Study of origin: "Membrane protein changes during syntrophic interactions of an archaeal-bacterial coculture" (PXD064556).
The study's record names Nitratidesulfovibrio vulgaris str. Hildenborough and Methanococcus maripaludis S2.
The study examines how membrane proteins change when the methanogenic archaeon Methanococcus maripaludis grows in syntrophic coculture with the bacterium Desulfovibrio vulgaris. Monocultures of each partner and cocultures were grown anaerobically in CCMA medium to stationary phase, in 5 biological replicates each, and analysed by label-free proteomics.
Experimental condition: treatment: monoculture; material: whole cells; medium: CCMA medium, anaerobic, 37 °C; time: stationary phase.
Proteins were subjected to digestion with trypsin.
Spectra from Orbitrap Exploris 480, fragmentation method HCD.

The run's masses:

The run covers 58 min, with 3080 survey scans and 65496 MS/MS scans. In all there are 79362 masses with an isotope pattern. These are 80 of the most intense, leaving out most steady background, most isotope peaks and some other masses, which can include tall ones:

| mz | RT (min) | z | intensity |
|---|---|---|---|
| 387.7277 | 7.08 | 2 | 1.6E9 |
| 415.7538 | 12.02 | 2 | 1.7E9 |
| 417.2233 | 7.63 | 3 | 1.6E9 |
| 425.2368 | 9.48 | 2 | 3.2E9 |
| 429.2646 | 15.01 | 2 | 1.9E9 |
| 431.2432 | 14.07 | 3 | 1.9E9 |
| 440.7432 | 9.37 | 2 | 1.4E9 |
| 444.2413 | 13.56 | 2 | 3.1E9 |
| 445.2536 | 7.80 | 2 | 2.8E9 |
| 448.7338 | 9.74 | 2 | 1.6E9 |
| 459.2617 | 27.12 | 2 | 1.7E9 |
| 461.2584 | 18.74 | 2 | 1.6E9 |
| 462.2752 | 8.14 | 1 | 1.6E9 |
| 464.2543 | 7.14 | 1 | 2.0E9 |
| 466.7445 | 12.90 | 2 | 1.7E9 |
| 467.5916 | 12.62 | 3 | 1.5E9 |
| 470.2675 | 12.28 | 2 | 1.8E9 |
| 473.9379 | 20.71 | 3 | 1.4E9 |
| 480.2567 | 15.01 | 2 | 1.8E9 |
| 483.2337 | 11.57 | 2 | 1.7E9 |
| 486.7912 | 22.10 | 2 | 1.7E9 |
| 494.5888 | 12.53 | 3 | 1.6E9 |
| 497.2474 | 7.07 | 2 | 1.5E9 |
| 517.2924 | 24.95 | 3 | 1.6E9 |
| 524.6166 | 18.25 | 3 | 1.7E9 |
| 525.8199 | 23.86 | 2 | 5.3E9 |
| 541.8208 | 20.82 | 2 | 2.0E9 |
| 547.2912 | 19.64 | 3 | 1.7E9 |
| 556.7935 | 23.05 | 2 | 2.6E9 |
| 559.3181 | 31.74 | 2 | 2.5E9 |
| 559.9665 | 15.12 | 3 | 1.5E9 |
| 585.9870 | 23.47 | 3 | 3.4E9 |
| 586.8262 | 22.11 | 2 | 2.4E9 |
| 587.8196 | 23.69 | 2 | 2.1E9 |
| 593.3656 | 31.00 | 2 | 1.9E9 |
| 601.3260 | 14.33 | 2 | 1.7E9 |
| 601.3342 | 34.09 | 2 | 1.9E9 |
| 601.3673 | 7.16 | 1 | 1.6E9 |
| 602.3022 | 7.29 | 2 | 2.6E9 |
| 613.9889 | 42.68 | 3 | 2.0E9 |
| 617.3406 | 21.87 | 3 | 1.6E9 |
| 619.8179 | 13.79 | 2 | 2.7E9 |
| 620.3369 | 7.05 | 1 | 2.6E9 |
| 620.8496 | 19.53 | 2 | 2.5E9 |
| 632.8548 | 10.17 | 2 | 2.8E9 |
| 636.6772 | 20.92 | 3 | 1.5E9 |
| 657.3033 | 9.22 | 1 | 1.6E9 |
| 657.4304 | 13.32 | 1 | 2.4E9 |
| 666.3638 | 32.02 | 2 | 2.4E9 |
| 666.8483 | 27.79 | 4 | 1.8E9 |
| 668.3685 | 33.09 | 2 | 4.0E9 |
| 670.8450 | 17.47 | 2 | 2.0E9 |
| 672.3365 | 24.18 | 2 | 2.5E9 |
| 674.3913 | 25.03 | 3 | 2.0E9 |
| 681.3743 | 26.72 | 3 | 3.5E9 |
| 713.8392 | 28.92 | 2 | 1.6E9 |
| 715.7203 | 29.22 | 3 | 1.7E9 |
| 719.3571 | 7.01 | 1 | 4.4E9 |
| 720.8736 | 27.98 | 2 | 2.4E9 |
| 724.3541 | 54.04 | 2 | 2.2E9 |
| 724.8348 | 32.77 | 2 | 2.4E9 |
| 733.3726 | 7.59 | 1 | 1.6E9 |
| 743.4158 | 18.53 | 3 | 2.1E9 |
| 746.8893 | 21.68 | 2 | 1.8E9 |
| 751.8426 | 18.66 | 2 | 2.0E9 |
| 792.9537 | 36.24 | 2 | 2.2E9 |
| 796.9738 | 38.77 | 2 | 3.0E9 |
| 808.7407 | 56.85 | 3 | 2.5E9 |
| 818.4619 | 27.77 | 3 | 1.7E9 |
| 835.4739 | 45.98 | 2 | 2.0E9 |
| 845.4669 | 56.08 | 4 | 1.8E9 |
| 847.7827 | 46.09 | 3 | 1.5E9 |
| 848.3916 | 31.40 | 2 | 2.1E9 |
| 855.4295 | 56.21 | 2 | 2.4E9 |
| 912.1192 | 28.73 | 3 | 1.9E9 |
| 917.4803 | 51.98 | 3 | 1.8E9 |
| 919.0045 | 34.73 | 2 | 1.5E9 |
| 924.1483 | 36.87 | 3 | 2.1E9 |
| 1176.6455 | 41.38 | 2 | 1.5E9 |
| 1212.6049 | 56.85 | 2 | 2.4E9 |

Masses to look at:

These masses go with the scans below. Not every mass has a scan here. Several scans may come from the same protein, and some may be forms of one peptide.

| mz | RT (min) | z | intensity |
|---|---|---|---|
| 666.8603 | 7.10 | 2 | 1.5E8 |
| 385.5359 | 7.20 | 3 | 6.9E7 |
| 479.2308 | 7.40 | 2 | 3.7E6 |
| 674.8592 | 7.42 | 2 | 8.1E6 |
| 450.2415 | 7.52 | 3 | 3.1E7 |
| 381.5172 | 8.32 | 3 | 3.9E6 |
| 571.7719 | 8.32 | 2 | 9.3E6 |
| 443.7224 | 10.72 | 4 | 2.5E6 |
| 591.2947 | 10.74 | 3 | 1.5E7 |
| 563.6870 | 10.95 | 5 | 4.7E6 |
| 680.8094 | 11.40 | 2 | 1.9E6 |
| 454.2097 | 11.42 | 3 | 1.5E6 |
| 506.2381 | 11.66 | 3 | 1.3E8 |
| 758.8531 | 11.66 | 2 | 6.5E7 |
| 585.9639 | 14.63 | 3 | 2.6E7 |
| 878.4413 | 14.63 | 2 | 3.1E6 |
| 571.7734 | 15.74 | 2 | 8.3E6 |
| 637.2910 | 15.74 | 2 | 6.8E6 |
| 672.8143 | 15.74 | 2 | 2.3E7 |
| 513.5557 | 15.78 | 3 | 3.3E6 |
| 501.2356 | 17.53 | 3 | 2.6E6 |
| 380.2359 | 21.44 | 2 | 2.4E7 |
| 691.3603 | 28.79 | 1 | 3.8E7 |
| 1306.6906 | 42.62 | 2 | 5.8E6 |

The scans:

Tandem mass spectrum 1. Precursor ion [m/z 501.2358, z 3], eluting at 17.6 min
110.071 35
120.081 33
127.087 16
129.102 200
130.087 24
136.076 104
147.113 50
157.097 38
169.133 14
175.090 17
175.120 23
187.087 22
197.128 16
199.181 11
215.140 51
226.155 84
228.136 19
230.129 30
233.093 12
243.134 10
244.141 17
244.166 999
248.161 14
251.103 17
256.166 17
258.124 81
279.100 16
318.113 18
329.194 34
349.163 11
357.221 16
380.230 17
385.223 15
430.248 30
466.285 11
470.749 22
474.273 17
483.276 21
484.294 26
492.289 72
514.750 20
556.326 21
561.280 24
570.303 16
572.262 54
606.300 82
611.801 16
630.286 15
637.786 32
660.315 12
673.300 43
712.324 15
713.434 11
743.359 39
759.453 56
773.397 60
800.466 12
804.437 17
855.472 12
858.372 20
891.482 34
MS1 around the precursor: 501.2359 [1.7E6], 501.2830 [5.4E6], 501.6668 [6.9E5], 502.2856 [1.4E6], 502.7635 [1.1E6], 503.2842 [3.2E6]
Assignment: GVAMN[Deamidated]AVDHPYGGGR
P(correct): 0.98
Protein: Large ribosomal subunit protein uL2 (rpl2, Q6LX08)
Labelled peaks:
H immonium	110.071
a(2)	129.102
Y immonium	136.076
b(2)	157.097
y(1)	175.120
b(3)	228.136
internal-AMN[Deamidated]	318.113
y(10)²⁺	514.750
y(11)²⁺	572.262
y(6)	606.300
y(12)²⁺	637.786
y(13)²⁺	673.300
y(7)	743.359
y(8)	858.372

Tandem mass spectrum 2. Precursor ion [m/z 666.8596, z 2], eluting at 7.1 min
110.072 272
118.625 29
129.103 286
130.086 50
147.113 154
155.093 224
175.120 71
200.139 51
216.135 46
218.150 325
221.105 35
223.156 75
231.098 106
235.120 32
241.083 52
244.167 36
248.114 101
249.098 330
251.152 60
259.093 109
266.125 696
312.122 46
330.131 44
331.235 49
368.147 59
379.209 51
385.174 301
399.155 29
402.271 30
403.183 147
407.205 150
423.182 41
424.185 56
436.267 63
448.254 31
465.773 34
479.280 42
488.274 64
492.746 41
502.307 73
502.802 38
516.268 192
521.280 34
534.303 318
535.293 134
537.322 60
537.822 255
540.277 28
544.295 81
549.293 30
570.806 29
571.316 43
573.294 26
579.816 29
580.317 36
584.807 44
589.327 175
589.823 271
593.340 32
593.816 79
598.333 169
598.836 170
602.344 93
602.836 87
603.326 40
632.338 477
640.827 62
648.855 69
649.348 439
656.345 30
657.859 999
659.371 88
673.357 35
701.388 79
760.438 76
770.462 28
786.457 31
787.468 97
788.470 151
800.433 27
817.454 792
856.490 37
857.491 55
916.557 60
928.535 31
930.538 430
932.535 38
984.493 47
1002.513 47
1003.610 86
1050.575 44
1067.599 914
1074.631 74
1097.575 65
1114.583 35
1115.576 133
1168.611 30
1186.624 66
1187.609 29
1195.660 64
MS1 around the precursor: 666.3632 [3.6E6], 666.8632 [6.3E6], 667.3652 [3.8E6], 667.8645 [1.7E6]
Assignment: HQHIGKPSSVSR
P(correct): 0.50
Alternatives: HQHLGKPSSVSR, 0.50
Protein: Large ribosomal subunit protein uL2 (rpl2, Q6LX08)
Labelled peaks for the leading candidate:
H immonium	110.072
y(1)	175.120
internal-HI-CO	223.156
b(2)-H2O	248.114
b(2)-NH3	249.098
internal-HI	251.152
b(2)	266.125
internal-QHI	379.209
b(3)-H2O	385.174
b(3)	403.183
internal-HIGK	436.267
y(4)	448.254
y(9)²⁺	465.773
a(4)	488.274
b(4)	516.268
y(10)²⁺	534.303
b(11)-H2O²⁺	570.806
b(5)	573.294
y(11)-H2O²⁺	589.327
y(11)-NH3²⁺	589.823
y(11)²⁺	598.333
y(11)²⁺ isotope	598.836
y(6)	632.338
p-H2O²⁺	657.859
b(6)	701.388
y(7)	760.438
y(8)-NH3	800.433
y(8)	817.454
y(9)	930.538
y(10)-NH3	1050.575
y(10)	1067.599
y(11)	1195.660

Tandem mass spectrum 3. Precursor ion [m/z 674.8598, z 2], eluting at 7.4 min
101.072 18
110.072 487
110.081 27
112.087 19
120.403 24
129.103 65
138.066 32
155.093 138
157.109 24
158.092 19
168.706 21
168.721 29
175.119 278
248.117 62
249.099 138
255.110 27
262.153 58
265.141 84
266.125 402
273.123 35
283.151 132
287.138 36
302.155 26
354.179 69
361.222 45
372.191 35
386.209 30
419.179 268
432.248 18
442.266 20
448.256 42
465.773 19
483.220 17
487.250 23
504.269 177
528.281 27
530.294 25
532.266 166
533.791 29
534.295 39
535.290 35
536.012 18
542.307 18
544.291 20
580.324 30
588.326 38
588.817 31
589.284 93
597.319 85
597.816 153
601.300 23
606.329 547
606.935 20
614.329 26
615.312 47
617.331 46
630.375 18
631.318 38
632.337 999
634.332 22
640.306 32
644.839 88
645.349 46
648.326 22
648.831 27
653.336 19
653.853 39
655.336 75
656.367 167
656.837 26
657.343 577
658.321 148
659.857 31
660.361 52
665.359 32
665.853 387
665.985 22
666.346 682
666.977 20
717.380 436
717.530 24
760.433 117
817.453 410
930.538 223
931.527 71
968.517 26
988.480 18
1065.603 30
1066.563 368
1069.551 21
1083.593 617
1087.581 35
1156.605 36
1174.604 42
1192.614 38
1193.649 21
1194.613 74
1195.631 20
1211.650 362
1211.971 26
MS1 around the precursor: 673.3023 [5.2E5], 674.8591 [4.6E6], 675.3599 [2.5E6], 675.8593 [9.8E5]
Assignment: HQH[Oxidation]IGKPSSVSR
P(correct): 0.75
Alternatives: HQH[Oxidation]LGKPSSVSR, 0.15
Protein: Large ribosomal subunit protein uL2 (rpl2, Q6LX08)
Labelled peaks for the leading candidate:
Q immonium	101.072
H immonium	110.072
R-NH3 immonium	112.087
y(1)-H2O	157.109
y(1)-NH3	158.092
y(1)	175.119
b(2)-H2O	248.117
b(2)-NH3	249.099
y(2)	262.153
b(2)	266.125
y(3)	361.222
b(3)	419.179
y(4)	448.256
y(9)²⁺	465.773
a(4)	504.269
b(4)	532.266
y(10)-NH3²⁺	533.791
y(5)	535.290
b(10)²⁺	544.291
b(5)	589.284
y(11)-H2O²⁺	597.319
y(11)-NH3²⁺	597.816
y(11)²⁺	606.329
y(6)-H2O	614.329
y(6)-NH3	615.312
y(6)	632.337
p-H2O²⁺	665.853
p-NH3²⁺	666.346
b(6)	717.380
y(7)	760.433
y(8)	817.453
y(9)	930.538
y(10)-NH3	1066.563
b(10)-H2O	1069.551
y(10)	1083.593
b(11)	1174.604
y(11)-H2O	1193.649
y(11)-NH3	1194.613
y(11)	1211.650

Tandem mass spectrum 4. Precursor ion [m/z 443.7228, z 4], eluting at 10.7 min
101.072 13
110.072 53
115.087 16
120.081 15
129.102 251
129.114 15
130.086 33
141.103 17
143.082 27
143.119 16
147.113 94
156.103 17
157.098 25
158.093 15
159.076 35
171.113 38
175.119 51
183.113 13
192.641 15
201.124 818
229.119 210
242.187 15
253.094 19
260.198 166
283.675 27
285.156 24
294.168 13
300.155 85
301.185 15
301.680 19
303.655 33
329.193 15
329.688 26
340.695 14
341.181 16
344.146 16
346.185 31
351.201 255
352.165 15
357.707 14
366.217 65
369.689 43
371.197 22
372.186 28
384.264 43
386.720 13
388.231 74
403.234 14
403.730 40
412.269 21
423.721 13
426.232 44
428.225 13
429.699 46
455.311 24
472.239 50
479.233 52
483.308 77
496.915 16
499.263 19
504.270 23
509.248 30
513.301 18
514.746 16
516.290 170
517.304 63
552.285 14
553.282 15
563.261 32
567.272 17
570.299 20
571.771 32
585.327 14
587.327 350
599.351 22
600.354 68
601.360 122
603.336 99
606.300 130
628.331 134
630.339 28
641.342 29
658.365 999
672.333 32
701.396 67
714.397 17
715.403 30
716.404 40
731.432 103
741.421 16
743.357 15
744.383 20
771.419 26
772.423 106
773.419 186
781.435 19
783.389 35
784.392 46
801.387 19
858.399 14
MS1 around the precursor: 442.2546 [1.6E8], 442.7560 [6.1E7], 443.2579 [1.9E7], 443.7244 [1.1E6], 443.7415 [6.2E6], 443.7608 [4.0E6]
Relative to scan 1, this peptide measures about 270.18 Da heavier. Recurring here: that scan's y(1), y(6), y(7) and y(10)²⁺.
Assignment: VRGVAM[Oxidation]NAVDHPYGGGR
P(correct): 0.90
Protein: Large ribosomal subunit protein uL2 (rpl2, Q6LX08)
Labelled peaks:
H immonium	110.072
R immonium	129.114
y(1)-NH3	158.093
y(1)	175.119
y(6)²⁺	303.655
y(4)	346.185
y(7)²⁺	372.186
b(4)	412.269
y(8)²⁺	429.699
a(5)	455.311
y(9)²⁺	479.233
b(5)	483.308
y(5)	509.248
y(10)²⁺	514.746
y(11)-NH3²⁺	563.261
y(11)²⁺	571.771
y(6)	606.300
b(6)	630.339
y(7)	743.357
b(7)	744.383
y(8)	858.399
Likely co-fragmented peptide: DIAAQNVR/2 at m/z 443.74, with b(2) 229.119, b(3) 300.155, y(3) 388.231, y(4) 516.290, y(5) 587.327, y(6) 658.365

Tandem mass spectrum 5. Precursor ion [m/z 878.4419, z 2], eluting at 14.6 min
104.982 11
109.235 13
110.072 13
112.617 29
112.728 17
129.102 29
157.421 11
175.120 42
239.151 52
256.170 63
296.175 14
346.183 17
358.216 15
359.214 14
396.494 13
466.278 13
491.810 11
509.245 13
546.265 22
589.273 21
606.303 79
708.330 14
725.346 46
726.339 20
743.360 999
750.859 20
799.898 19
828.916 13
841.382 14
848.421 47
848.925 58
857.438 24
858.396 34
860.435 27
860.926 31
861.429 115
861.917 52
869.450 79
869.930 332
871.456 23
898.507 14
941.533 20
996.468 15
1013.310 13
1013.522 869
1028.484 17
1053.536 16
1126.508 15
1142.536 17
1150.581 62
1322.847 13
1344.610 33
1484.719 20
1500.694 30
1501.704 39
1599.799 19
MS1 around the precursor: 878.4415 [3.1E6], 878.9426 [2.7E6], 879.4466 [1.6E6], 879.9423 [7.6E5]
Compared with scan 4, the neutral mass is about 15.99 Da lighter. Recurring here: that scan's y(1), y(4), y(5), y(6), y(7) and y(8).
Assignment: VRGVAMNAVDHPYGGGR
P(correct): 0.99
Protein: Large ribosomal subunit protein uL2 (rpl2, Q6LX08)
Labelled peaks:
H immonium	110.072
y(1)	175.120
b(2)-NH3	239.151
b(3)-NH3	296.175
y(4)	346.183
b(5)-NH3	466.278
y(5)	509.245
y(6)-NH3	589.273
y(6)	606.303
b(14)-H2O²⁺	725.346
y(7)-NH3	726.339
y(7)	743.360
y(15)²⁺	750.859
y(16)²⁺	828.916
y(8)	858.396
p-H2O²⁺	869.450
p-NH3²⁺	869.930
b(9)	898.507
b(10)	1013.522
y(10)	1028.484
y(11)	1142.536
b(11)	1150.581
y(13)	1344.610
y(15)	1500.694
y(15) isotope	1501.704

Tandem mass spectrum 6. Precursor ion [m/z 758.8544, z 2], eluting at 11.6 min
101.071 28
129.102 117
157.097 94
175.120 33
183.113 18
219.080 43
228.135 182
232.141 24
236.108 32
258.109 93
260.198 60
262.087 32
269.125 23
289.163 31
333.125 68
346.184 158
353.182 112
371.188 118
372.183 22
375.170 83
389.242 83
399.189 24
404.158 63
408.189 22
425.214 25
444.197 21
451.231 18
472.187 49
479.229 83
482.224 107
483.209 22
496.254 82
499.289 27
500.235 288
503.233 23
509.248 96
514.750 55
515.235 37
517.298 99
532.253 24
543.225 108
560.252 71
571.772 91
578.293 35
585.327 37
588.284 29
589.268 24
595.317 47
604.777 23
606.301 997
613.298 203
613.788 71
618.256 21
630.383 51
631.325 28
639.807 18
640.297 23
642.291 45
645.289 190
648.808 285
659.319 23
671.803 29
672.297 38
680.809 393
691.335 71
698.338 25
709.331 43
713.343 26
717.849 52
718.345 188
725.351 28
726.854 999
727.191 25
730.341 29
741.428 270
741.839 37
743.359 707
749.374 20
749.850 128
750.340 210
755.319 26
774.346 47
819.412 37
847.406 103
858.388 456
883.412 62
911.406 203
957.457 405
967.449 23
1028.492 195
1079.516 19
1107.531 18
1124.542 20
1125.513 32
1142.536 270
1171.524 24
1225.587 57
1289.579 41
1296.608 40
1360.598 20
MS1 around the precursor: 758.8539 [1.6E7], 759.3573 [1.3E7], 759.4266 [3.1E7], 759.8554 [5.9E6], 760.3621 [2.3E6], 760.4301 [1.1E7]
Relative to scan 4, the neutral mass is about 255.17 Da lighter. Shared peaks include scan 4's y(5), y(6), y(7), y(7)²⁺, y(8), y(9)²⁺, y(10)²⁺ and y(11)²⁺. Shifted by that mass: that scan's b(4) to 157.097 (b(2) here), b(5) to 228.135 (b(3) here), b(6) to 375.170 (b(4) here).
Assignment: GVAM[Oxidation]NAVDHPYGGGR
P(correct): 0.99
Protein: Large ribosomal subunit protein uL2 (rpl2, Q6LX08)
Labelled peaks:
a(2)	129.102
b(2)	157.097
y(1)	175.120
internal-AM[Oxidation]	219.080
b(3)	228.135
y(2)	232.141
internal-M[Oxidation]N	262.087
y(3)	289.163
internal-AM[Oxidation]N	333.125
y(4)	346.184
y(7)²⁺	372.183
b(4)	375.170
internal-AM[Oxidation]NA	404.158
b(5)-CH4SO	425.214
b(5)-NH3	472.187
y(9)²⁺	479.229
b(6)-CH4SO	496.254
y(5)	509.248
y(10)²⁺	514.750
a(6)	532.253
b(6)-NH3	543.225
b(6)	560.252
y(11)²⁺	571.772
y(6)-NH3	589.268
b(7)-CH4SO	595.317
y(6)	606.301
a(7)	631.325
b(7)-NH3	642.291
y(12)²⁺	645.289
y(13)-CH4SO²⁺	648.808
b(7)	659.319
b(14)²⁺	671.803
y(13)-NH3²⁺	672.297
y(13)²⁺	680.809
y(14)-CH4SO²⁺	698.338
p-CH4SO²⁺	726.854
y(14)²⁺	730.341
y(7)	743.359
p-H2O²⁺	749.850
p-NH3²⁺	750.340
b(8)	774.346
b(9)-CH4SO	847.406
y(8)	858.388
a(9)	883.412
b(9)	911.406
y(9)	957.457
y(10)	1028.492
b(11)-CH4SO	1107.531
y(11)-NH3	1125.513
y(11)	1142.536
b(11)	1171.524
y(12)	1289.579
y(13)-CH4SO	1296.608
y(13)	1360.598

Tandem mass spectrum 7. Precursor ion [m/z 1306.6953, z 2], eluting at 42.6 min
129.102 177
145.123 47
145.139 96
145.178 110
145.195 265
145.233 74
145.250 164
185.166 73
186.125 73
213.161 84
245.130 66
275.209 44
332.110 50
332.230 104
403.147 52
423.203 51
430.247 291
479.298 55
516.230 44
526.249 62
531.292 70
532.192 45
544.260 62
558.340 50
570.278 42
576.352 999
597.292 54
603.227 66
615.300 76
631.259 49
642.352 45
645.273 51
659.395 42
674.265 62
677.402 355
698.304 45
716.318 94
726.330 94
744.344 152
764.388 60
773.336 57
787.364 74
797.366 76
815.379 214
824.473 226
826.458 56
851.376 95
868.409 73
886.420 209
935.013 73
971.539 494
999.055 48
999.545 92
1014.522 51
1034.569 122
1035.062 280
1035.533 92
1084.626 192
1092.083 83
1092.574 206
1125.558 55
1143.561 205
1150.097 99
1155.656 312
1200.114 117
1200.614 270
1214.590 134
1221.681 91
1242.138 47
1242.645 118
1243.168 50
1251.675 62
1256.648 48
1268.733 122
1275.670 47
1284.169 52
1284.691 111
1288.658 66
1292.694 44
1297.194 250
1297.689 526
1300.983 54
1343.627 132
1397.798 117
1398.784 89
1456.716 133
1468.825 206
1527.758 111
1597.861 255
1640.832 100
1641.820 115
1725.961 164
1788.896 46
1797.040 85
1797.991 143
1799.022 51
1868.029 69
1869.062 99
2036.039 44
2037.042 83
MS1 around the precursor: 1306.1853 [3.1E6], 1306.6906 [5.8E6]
Assignment: no confident match

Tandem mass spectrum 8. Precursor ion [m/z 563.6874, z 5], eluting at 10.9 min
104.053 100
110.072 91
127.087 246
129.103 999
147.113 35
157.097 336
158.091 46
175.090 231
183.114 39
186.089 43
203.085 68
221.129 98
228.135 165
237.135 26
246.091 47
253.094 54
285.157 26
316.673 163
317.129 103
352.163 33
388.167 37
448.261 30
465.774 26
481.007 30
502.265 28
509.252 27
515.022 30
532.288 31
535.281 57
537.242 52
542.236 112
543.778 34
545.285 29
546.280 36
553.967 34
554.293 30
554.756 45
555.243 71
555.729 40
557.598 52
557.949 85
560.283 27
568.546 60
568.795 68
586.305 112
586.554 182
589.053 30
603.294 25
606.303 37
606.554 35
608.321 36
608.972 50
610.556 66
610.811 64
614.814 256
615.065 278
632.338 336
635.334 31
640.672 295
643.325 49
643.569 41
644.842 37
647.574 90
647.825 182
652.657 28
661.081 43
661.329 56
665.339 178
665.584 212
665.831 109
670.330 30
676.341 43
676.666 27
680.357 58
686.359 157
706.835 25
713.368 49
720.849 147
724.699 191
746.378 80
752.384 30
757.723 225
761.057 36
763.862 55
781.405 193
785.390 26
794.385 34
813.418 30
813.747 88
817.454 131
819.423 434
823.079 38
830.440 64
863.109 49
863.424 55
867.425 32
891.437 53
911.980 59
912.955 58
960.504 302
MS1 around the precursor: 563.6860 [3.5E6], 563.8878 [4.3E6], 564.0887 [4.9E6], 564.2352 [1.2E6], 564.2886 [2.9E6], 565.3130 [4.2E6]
Assignment: GVAMNAVDHPYGGGRHQHIGKPSSVSR
P(correct): 0.50
Alternatives: GVAMNAVDHPYGGGRHQHLGKPSSVSR, 0.50
Protein: Large ribosomal subunit protein uL2 (rpl2, Q6LX08)
Labelled peaks for the leading candidate:
M immonium	104.053
H immonium	110.072
a(2)	129.103
b(2)	157.097
y(1)-NH3	158.091
internal-AM-CO	175.090
internal-NA	186.089
internal-AM	203.085
b(3)	228.135
internal-MN	246.091
internal-DH	253.094
internal-NAV	285.157
y(6)²⁺	316.673
internal-AMN	317.129
internal-VDH	352.163
internal-AMNA	388.167
y(9)²⁺	465.774
y(5)	535.281
y(16)³⁺	553.967
p-NH3⁵⁺	560.283
y(17)³⁺	608.321
y(6)	632.338
y(18)³⁺	640.672
b(7)	643.325
y(19)³⁺	686.359
y(20)³⁺	724.699
y(21)³⁺	757.723
y(22)³⁺	781.405
y(8)	817.454
y(23)³⁺	819.423
y(16)²⁺	830.440
y(17)²⁺	911.980
y(18)²⁺	960.504

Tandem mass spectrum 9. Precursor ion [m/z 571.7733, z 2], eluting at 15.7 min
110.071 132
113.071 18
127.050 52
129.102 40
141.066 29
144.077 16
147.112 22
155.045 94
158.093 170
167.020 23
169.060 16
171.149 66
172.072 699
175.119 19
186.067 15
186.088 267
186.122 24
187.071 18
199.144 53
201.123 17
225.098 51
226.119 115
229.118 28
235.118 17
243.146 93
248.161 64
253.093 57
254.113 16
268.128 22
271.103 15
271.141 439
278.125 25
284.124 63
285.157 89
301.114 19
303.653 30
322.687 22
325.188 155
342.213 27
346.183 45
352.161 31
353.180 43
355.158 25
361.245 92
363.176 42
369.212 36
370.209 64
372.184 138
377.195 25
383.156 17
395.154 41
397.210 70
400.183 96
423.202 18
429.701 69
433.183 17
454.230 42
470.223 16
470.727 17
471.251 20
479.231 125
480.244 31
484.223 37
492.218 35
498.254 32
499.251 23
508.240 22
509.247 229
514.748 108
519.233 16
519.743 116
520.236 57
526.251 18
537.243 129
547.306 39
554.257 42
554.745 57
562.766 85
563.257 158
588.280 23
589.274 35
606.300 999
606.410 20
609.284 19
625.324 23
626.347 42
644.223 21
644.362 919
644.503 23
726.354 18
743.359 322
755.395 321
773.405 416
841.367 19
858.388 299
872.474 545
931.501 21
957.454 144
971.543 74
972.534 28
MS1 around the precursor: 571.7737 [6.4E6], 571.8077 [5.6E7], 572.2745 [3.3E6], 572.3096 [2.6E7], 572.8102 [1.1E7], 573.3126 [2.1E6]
Against scan 5, this peptide measures about 613.34 Da lighter. The peaks in common include that scan's y(1), y(4), y(5), y(6), y(7) and y(8). Shifted by that mass: scan 5's b(10) to 400.183 (b(4) here), b(11) to 537.243 (b(5) here).
Assignment: NAVDHPYGGGR
P(correct): 0.99
Protein: Large ribosomal subunit protein uL2 (rpl2, Q6LX08)
Labelled peaks:
H immonium	110.071
a(2)	158.093
b(2)-NH3	169.060
internal-GGG	172.072
y(1)	175.119
b(2)	186.088
b(3)-NH3	268.128
b(3)	285.157
y(6)²⁺	303.653
y(4)	346.183
internal-VDH	352.161
y(7)²⁺	372.184
b(4)-NH3	383.156
b(4)	400.183
internal-AVDH	423.202
y(8)²⁺	429.701
y(9)-H2O²⁺	470.223
y(9)-H2O²⁺ isotope	470.727
y(9)²⁺	479.231
y(5)-NH3	492.218
y(5)	509.247
y(10)²⁺	514.748
b(5)-H2O	519.233
b(5)	537.243
p-H2O²⁺	562.766
p-NH3²⁺	563.257
y(6)-NH3	589.274
y(6)	606.300
y(7)	743.359
y(8)-NH3	841.367
y(8)	858.388
y(9)	957.454

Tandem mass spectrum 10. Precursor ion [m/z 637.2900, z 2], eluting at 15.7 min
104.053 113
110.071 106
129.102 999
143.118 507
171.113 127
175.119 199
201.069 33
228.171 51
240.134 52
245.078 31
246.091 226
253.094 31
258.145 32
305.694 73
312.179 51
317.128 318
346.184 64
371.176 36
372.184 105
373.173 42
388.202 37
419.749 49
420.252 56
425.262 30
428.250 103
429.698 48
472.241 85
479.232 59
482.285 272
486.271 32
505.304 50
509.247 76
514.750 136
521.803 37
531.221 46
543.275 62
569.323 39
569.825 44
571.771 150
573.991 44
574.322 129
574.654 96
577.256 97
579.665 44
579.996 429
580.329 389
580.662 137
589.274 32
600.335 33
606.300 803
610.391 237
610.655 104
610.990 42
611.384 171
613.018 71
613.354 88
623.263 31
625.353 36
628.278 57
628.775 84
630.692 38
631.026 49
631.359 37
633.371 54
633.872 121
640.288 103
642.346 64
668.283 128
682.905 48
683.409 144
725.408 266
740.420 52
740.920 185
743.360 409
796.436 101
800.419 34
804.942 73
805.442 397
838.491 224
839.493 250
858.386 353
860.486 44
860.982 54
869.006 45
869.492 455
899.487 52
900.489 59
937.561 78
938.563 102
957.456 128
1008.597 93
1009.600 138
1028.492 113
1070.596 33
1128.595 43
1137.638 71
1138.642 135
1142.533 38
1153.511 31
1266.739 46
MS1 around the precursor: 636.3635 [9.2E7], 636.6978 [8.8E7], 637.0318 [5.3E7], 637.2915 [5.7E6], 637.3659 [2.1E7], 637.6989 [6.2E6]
Relative to scan 9, this peptide measures about 131.03 Da heavier. The two peak together, so the shorter may have broken off the longer in the ion source. Recurring here: that scan's y(6), y(7), y(7)²⁺, y(8), y(8)²⁺, y(9), y(9)²⁺ and y(10)²⁺. Moved by the same mass: that scan's b(2) to 317.128 (b(3) here), b(4) to 531.221 (b(5) here), b(5) to 668.283 (b(6) here).
Assignment: MNAVDHPYGGGR
P(correct): 0.99
Protein: Large ribosomal subunit protein uL2 (rpl2, Q6LX08)
Labelled peaks:
M immonium	104.053
H immonium	110.071
y(1)	175.119
b(2)	246.091
b(3)	317.128
y(4)	346.184
y(7)²⁺	372.184
y(8)²⁺	429.698
y(9)²⁺	479.232
y(5)	509.247
y(10)²⁺	514.750
b(5)	531.221
y(11)²⁺	571.771
y(6)-NH3	589.274
y(6)	606.300
p-NH3²⁺	628.775
a(6)	640.288
b(6)	668.283
y(7)	743.360
y(8)	858.386
y(9)	957.456
y(10)	1028.492
y(11)	1142.533

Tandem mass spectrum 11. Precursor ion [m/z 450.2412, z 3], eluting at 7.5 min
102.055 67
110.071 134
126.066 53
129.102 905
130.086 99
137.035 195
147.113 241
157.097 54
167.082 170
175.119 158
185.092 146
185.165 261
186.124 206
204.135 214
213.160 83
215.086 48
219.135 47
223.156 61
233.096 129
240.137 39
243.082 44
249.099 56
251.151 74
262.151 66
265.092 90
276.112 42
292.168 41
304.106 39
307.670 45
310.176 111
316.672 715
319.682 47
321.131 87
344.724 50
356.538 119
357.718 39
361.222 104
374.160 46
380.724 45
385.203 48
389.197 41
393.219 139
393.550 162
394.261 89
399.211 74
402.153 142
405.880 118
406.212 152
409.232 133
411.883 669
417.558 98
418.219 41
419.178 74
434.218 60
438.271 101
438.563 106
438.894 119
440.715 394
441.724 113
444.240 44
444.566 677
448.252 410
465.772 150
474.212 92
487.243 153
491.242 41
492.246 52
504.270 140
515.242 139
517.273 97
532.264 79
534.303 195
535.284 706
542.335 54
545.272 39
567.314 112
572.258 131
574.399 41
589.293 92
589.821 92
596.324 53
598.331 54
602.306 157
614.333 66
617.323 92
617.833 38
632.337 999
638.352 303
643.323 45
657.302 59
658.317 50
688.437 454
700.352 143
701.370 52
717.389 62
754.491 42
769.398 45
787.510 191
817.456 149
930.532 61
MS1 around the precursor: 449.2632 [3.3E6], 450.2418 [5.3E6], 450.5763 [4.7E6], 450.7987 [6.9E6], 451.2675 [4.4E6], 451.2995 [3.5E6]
Assignment: H[Oxidation]QHIGKPSSVSR
P(correct): 0.70
Alternatives: H[Oxidation]QHLGKPSSVSR, 0.15; none of these, 0.15
Protein: Large ribosomal subunit protein uL2 (rpl2, Q6LX08)
Labelled peaks for the leading candidate:
H immonium	110.071
a(1)	126.066
internal-PS-CO	157.097
internal-PS-H2O	167.082
y(1)	175.119
internal-PS	185.092
internal-GK	186.124
internal-HI-CO	223.156
internal-HI	251.151
y(2)	262.151
b(2)-NH3	265.092
y(6)-H2O²⁺	307.670
y(6)²⁺	316.672
y(10)³⁺	356.538
y(3)	361.222
y(7)²⁺	380.724
b(7)-NH3²⁺	399.211
b(3)-NH3	402.153
y(8)²⁺	409.232
b(3)	419.178
p-H2O³⁺	444.240
p-NH3³⁺	444.566
y(4)	448.252
y(9)²⁺	465.772
a(4)	504.270
b(4)-NH3	515.242
y(5)-H2O	517.273
b(4)	532.264
y(10)²⁺	534.303
y(5)	535.284
b(5)-NH3	572.258
b(5)	589.293
y(11)-NH3²⁺	589.821
y(11)²⁺	598.331
y(6)-H2O	614.333
y(6)	632.337
b(6)-NH3	700.352
b(6)	717.389
y(8)	817.456
y(9)	930.532

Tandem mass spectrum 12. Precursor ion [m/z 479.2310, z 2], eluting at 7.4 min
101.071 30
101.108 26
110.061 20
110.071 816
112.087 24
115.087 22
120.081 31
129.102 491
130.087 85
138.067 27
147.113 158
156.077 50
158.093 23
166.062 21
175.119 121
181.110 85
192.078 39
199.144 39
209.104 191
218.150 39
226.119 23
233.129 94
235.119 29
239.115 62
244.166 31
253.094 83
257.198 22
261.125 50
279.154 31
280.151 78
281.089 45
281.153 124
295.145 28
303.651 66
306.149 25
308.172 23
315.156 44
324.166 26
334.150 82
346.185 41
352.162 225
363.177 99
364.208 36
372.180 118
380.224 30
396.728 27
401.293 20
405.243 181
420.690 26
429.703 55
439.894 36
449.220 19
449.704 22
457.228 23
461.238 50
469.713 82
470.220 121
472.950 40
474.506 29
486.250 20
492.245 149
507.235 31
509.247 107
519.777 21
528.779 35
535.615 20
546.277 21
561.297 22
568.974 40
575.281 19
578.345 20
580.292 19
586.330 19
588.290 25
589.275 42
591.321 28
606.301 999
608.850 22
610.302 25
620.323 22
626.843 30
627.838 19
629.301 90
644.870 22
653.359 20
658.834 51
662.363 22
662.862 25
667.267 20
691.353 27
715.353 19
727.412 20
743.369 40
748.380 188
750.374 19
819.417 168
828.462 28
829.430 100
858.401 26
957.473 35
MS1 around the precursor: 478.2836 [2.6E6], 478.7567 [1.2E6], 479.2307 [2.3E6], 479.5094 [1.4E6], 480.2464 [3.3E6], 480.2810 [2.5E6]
Compared with scan 9, this peptide measures about 185.08 Da lighter. Recurring here: scan 9's y(4), y(5), y(6), y(6)²⁺, y(7), y(7)²⁺, y(8) and y(8)²⁺. Shifted by that mass: scan 9's b(5) to 352.162 (b(3) here).
Assignment: VDHPYGGGR
P(correct): 0.99
Protein: Large ribosomal subunit protein uL2 (rpl2, Q6LX08)
Labelled peaks:
H immonium	110.071
R-NH3 immonium	112.087
y(1)-NH3	158.093
y(1)	175.119
internal-PY-CO	233.129
internal-HP	235.119
internal-DH	253.094
internal-PY	261.125
y(6)-NH3²⁺	295.145
y(6)²⁺	303.651
a(3)	324.166
b(3)-H2O	334.150
y(4)	346.185
b(3)	352.162
y(7)²⁺	372.180
y(8)-H2O²⁺	420.690
y(8)²⁺	429.703
b(4)	449.220
p-H2O²⁺	470.220
y(5)	509.247
y(6)-NH3	589.275
y(6)	606.301
y(7)	743.369
y(8)	858.401

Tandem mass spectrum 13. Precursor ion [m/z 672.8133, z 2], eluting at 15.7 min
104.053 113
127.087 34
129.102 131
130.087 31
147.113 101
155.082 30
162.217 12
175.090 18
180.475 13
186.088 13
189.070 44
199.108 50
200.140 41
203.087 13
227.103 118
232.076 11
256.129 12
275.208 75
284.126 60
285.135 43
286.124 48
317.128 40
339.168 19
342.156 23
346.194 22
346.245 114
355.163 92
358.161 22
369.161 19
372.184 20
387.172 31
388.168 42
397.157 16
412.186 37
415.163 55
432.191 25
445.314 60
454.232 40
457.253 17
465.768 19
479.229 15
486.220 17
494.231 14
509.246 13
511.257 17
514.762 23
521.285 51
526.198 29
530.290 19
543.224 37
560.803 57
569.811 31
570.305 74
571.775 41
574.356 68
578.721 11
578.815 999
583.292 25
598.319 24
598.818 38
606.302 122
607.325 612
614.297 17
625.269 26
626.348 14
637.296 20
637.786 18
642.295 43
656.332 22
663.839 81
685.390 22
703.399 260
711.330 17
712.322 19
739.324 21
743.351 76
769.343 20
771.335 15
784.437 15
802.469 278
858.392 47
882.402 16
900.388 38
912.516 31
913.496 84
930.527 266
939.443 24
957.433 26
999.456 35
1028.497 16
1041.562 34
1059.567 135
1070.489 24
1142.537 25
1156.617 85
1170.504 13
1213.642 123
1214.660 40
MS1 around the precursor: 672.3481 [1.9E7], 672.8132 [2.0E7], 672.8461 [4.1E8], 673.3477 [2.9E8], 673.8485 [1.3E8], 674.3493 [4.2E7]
Against scan 10, the neutral mass is about 71.05 Da heavier. The two peak together, so the shorter may have broken off the longer in the ion source. The peaks in common include that scan's y(6), y(7), y(7)²⁺, y(8), y(9)²⁺, y(10), y(11) and y(11)²⁺. Shifted by that mass: that scan's b(2) to 317.128 (b(3) here), b(3) to 388.168 (b(4) here), b(6) to 739.324 (b(7) here).
Assignment: AMNAVDHPYGGGR
P(correct): 0.90
Protein: Large ribosomal subunit protein uL2 (rpl2, Q6LX08)
Labelled peaks:
M immonium	104.053
a(2)	175.090
b(2)	203.087
b(3)	317.128
y(7)²⁺	372.184
b(4)	388.168
y(9)²⁺	479.229
y(5)	509.246
y(11)²⁺	571.775
y(6)	606.302
y(12)²⁺	637.296
a(7)	711.330
b(7)	739.324
y(7)	743.351
y(8)	858.392
y(9)-H2O	939.443
y(10)	1028.497
y(11)	1142.537
b(12)	1170.504

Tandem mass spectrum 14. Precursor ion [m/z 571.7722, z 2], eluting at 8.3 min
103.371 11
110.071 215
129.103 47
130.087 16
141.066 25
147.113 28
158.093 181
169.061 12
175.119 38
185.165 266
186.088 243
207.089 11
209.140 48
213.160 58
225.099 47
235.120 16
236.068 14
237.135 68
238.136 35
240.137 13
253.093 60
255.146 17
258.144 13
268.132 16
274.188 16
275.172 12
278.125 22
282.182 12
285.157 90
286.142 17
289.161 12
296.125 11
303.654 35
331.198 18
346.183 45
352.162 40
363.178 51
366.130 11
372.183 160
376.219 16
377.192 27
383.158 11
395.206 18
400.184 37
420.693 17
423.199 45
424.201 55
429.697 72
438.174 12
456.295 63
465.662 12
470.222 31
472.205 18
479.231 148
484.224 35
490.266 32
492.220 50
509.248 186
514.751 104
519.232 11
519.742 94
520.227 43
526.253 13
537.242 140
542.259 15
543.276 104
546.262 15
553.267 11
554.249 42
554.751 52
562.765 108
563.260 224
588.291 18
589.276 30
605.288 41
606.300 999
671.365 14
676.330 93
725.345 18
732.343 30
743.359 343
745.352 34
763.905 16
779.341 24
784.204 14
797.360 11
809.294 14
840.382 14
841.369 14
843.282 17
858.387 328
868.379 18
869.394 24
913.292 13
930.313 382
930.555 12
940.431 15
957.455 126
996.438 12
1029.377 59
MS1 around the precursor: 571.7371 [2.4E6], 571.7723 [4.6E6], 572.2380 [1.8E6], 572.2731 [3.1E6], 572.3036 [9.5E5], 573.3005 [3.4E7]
Same precursor as scan 9, but 7 min earlier. Recurring here: scan 9's y(6)²⁺, y(7), y(7)²⁺, y(8), y(8)²⁺, y(9), y(9)²⁺ and y(10)²⁺.
Assignment: NAVDHPYGGGR
P(correct): 0.99
Protein: Large ribosomal subunit protein uL2 (rpl2, Q6LX08)
Labelled peaks:
H immonium	110.071
a(2)	158.093
b(2)-NH3	169.061
y(1)	175.119
b(2)	186.088
internal-DH-CO	225.099
internal-HP	235.120
internal-DH	253.093
b(3)-NH3	268.132
b(3)	285.157
internal-AVD	286.142
y(3)	289.161
y(6)²⁺	303.654
y(4)	346.183
internal-VDH	352.162
y(7)²⁺	372.183
b(4)-NH3	383.158
b(4)	400.184
y(8)-H2O²⁺	420.693
internal-AVDH	423.199
y(8)²⁺	429.697
y(9)-H2O²⁺	470.222
y(9)²⁺	479.231
y(5)-NH3	492.220
y(5)	509.248
y(10)²⁺	514.751
b(5)-H2O	519.232
b(5)	537.242
p-H2O²⁺	562.765
p-NH3²⁺	563.260
y(6)-NH3	589.276
y(6)	606.300
y(7)	743.359
b(7)-H2O	779.341
b(7)	797.360
y(8)-H2O	840.382
y(8)	858.387
y(9)-NH3	940.431
y(9)	957.455

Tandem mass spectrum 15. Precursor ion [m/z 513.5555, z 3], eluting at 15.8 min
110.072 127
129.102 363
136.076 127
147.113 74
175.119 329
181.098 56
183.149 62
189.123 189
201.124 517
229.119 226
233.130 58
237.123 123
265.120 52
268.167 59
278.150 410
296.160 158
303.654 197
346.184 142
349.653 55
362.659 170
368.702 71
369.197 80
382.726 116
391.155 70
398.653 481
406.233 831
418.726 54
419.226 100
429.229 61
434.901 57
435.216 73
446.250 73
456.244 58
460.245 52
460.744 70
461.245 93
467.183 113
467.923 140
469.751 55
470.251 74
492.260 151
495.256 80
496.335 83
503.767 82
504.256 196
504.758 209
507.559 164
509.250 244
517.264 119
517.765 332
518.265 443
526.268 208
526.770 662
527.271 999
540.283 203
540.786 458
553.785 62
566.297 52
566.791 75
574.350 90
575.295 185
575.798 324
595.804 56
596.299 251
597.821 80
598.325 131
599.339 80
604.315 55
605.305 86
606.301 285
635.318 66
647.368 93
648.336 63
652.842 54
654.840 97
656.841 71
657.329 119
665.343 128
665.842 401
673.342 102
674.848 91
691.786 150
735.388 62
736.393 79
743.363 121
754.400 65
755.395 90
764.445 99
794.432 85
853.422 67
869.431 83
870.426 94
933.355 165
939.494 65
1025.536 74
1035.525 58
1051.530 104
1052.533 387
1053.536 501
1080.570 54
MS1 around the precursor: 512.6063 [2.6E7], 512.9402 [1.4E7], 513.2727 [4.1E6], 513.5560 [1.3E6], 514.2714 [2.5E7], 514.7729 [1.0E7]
Assignment: GVAMNAVDHPYGGGR, carrying a calcium ion in place of two protons (+37.947 Da) at an undetermined site
P(correct): 0.40
Alternatives: none of these, 0.60
Protein: Large ribosomal subunit protein uL2 (rpl2, Q6LX08), if the peptide is right
Labelled peaks:
H immonium	110.072
a(2)	129.102
Y immonium	136.076
y(1)	175.119
y(6)²⁺	303.654
y(4)	346.184
b(9)²⁺	467.183
y(5)	509.250
y(6)	606.301
y(13)²⁺	691.786
y(7)	743.363
b(9)	933.355

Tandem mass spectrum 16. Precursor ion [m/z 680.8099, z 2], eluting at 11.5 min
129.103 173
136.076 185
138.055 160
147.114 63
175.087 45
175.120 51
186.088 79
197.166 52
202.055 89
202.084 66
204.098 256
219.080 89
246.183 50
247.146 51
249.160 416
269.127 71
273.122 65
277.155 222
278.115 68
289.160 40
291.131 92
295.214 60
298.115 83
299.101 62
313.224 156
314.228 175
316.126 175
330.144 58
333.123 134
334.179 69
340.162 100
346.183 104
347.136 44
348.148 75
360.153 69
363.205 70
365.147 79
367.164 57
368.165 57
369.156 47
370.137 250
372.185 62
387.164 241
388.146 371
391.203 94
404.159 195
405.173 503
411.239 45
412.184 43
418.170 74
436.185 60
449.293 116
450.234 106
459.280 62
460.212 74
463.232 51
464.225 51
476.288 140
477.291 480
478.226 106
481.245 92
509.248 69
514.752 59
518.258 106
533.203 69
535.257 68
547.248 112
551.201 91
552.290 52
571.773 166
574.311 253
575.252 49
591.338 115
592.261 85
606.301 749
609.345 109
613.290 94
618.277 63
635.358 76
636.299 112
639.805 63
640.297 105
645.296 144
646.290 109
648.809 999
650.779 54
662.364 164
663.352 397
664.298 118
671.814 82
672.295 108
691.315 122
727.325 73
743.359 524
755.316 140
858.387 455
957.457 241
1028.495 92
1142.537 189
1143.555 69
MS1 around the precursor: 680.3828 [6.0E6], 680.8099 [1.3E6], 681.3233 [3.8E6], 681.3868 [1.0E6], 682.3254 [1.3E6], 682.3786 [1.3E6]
Relative to scan 13, this peptide measures about 15.99 Da heavier. Shared peaks include that scan's y(5), y(6), y(7), y(7)²⁺, y(8), y(10), y(11) and y(11)²⁺. Shifted by that mass, divided by the ion's charge: that scan's b(2) to 219.080, b(3) to 333.123, b(4) to 404.159, b(7) to 755.316, y(12)²⁺ to 645.296.
Assignment: AM[Oxidation]NAVDHPYGGGR
P(correct): 0.99
Protein: Large ribosomal subunit protein uL2 (rpl2, Q6LX08)
Labelled peaks:
Y immonium	136.076
y(1)	175.120
b(2)	219.080
b(3)-CH4SO	269.127
internal-YGG	278.115
y(3)	289.160
b(3)	333.123
b(4)-CH4SO	340.162
y(4)	346.183
b(7)-H2O²⁺	369.156
y(7)²⁺	372.185
b(4)	404.159
b(8)-NH3²⁺	418.170
y(5)	509.248
y(10)²⁺	514.752
y(11)²⁺	571.773
y(6)	606.301
y(12)-CH4SO²⁺	613.290
y(12)²⁺	645.296
p-CH4SO²⁺	648.809
p-NH3²⁺	672.295
b(7)-CH4SO	691.315
a(7)	727.325
y(7)	743.359
b(7)	755.316
y(8)	858.387
y(9)	957.457
y(10)	1028.495
y(11)	1142.537

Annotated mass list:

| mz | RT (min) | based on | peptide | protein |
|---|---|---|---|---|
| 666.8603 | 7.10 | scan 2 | HQHIGKPSSVSR (I or L uncertain) | rpl2 |
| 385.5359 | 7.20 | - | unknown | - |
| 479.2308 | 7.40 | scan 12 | VDHPYGGGR | rpl2 |
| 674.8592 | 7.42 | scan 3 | HQH[Oxidation]IGKPSSVSR (I or L uncertain) | rpl2 |
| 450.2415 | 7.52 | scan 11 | H[Oxidation]QHIGKPSSVSR (I or L uncertain) | rpl2 |
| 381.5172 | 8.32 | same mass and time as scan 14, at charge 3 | NAVDHPYGGGR | rpl2 |
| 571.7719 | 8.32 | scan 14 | NAVDHPYGGGR | rpl2 |
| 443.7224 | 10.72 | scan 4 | VRGVAM[Oxidation]NAVDHPYGGGR | rpl2 |
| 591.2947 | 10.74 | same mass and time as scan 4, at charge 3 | VRGVAM[Oxidation]NAVDHPYGGGR | rpl2 |
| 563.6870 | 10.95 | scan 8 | GVAMNAVDHPYGGGRHQHIGKPSSVSR (I or L uncertain) | rpl2 |
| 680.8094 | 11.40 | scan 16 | AM[Oxidation]NAVDHPYGGGR | rpl2 |
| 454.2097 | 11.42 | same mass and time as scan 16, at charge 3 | AM[Oxidation]NAVDHPYGGGR | rpl2 |
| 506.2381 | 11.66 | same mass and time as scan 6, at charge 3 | GVAM[Oxidation]NAVDHPYGGGR | rpl2 |
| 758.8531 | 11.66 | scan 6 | GVAM[Oxidation]NAVDHPYGGGR | rpl2 |
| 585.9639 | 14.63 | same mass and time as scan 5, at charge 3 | VRGVAMNAVDHPYGGGR | rpl2 |
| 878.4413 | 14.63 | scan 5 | VRGVAMNAVDHPYGGGR | rpl2 |
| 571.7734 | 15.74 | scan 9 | NAVDHPYGGGR | rpl2 |
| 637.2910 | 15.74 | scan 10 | MNAVDHPYGGGR | rpl2 |
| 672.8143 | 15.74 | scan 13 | AMNAVDHPYGGGR | rpl2 |
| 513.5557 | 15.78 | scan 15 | GVAMNAVDHPYGGGR, carrying a calcium ion in place of two protons (+37.947 Da) at an undetermined site (only a guess) | rpl2, if the peptide is right |
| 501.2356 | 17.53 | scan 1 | GVAMN[Deamidated]AVDHPYGGGR | rpl2 |
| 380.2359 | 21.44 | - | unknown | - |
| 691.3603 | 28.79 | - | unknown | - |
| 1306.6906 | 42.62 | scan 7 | unknown | - |

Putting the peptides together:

- Scans 1, 2, 3, 4, 5, 6, 8, 9, 10, 11, 12, 13, 14 and 16: 8 peptides of Large ribosomal subunit protein uL2 (rpl2, Q6LX08). These scans cover residues 193-221 of its 240 residues. Scan 15 may belong here too.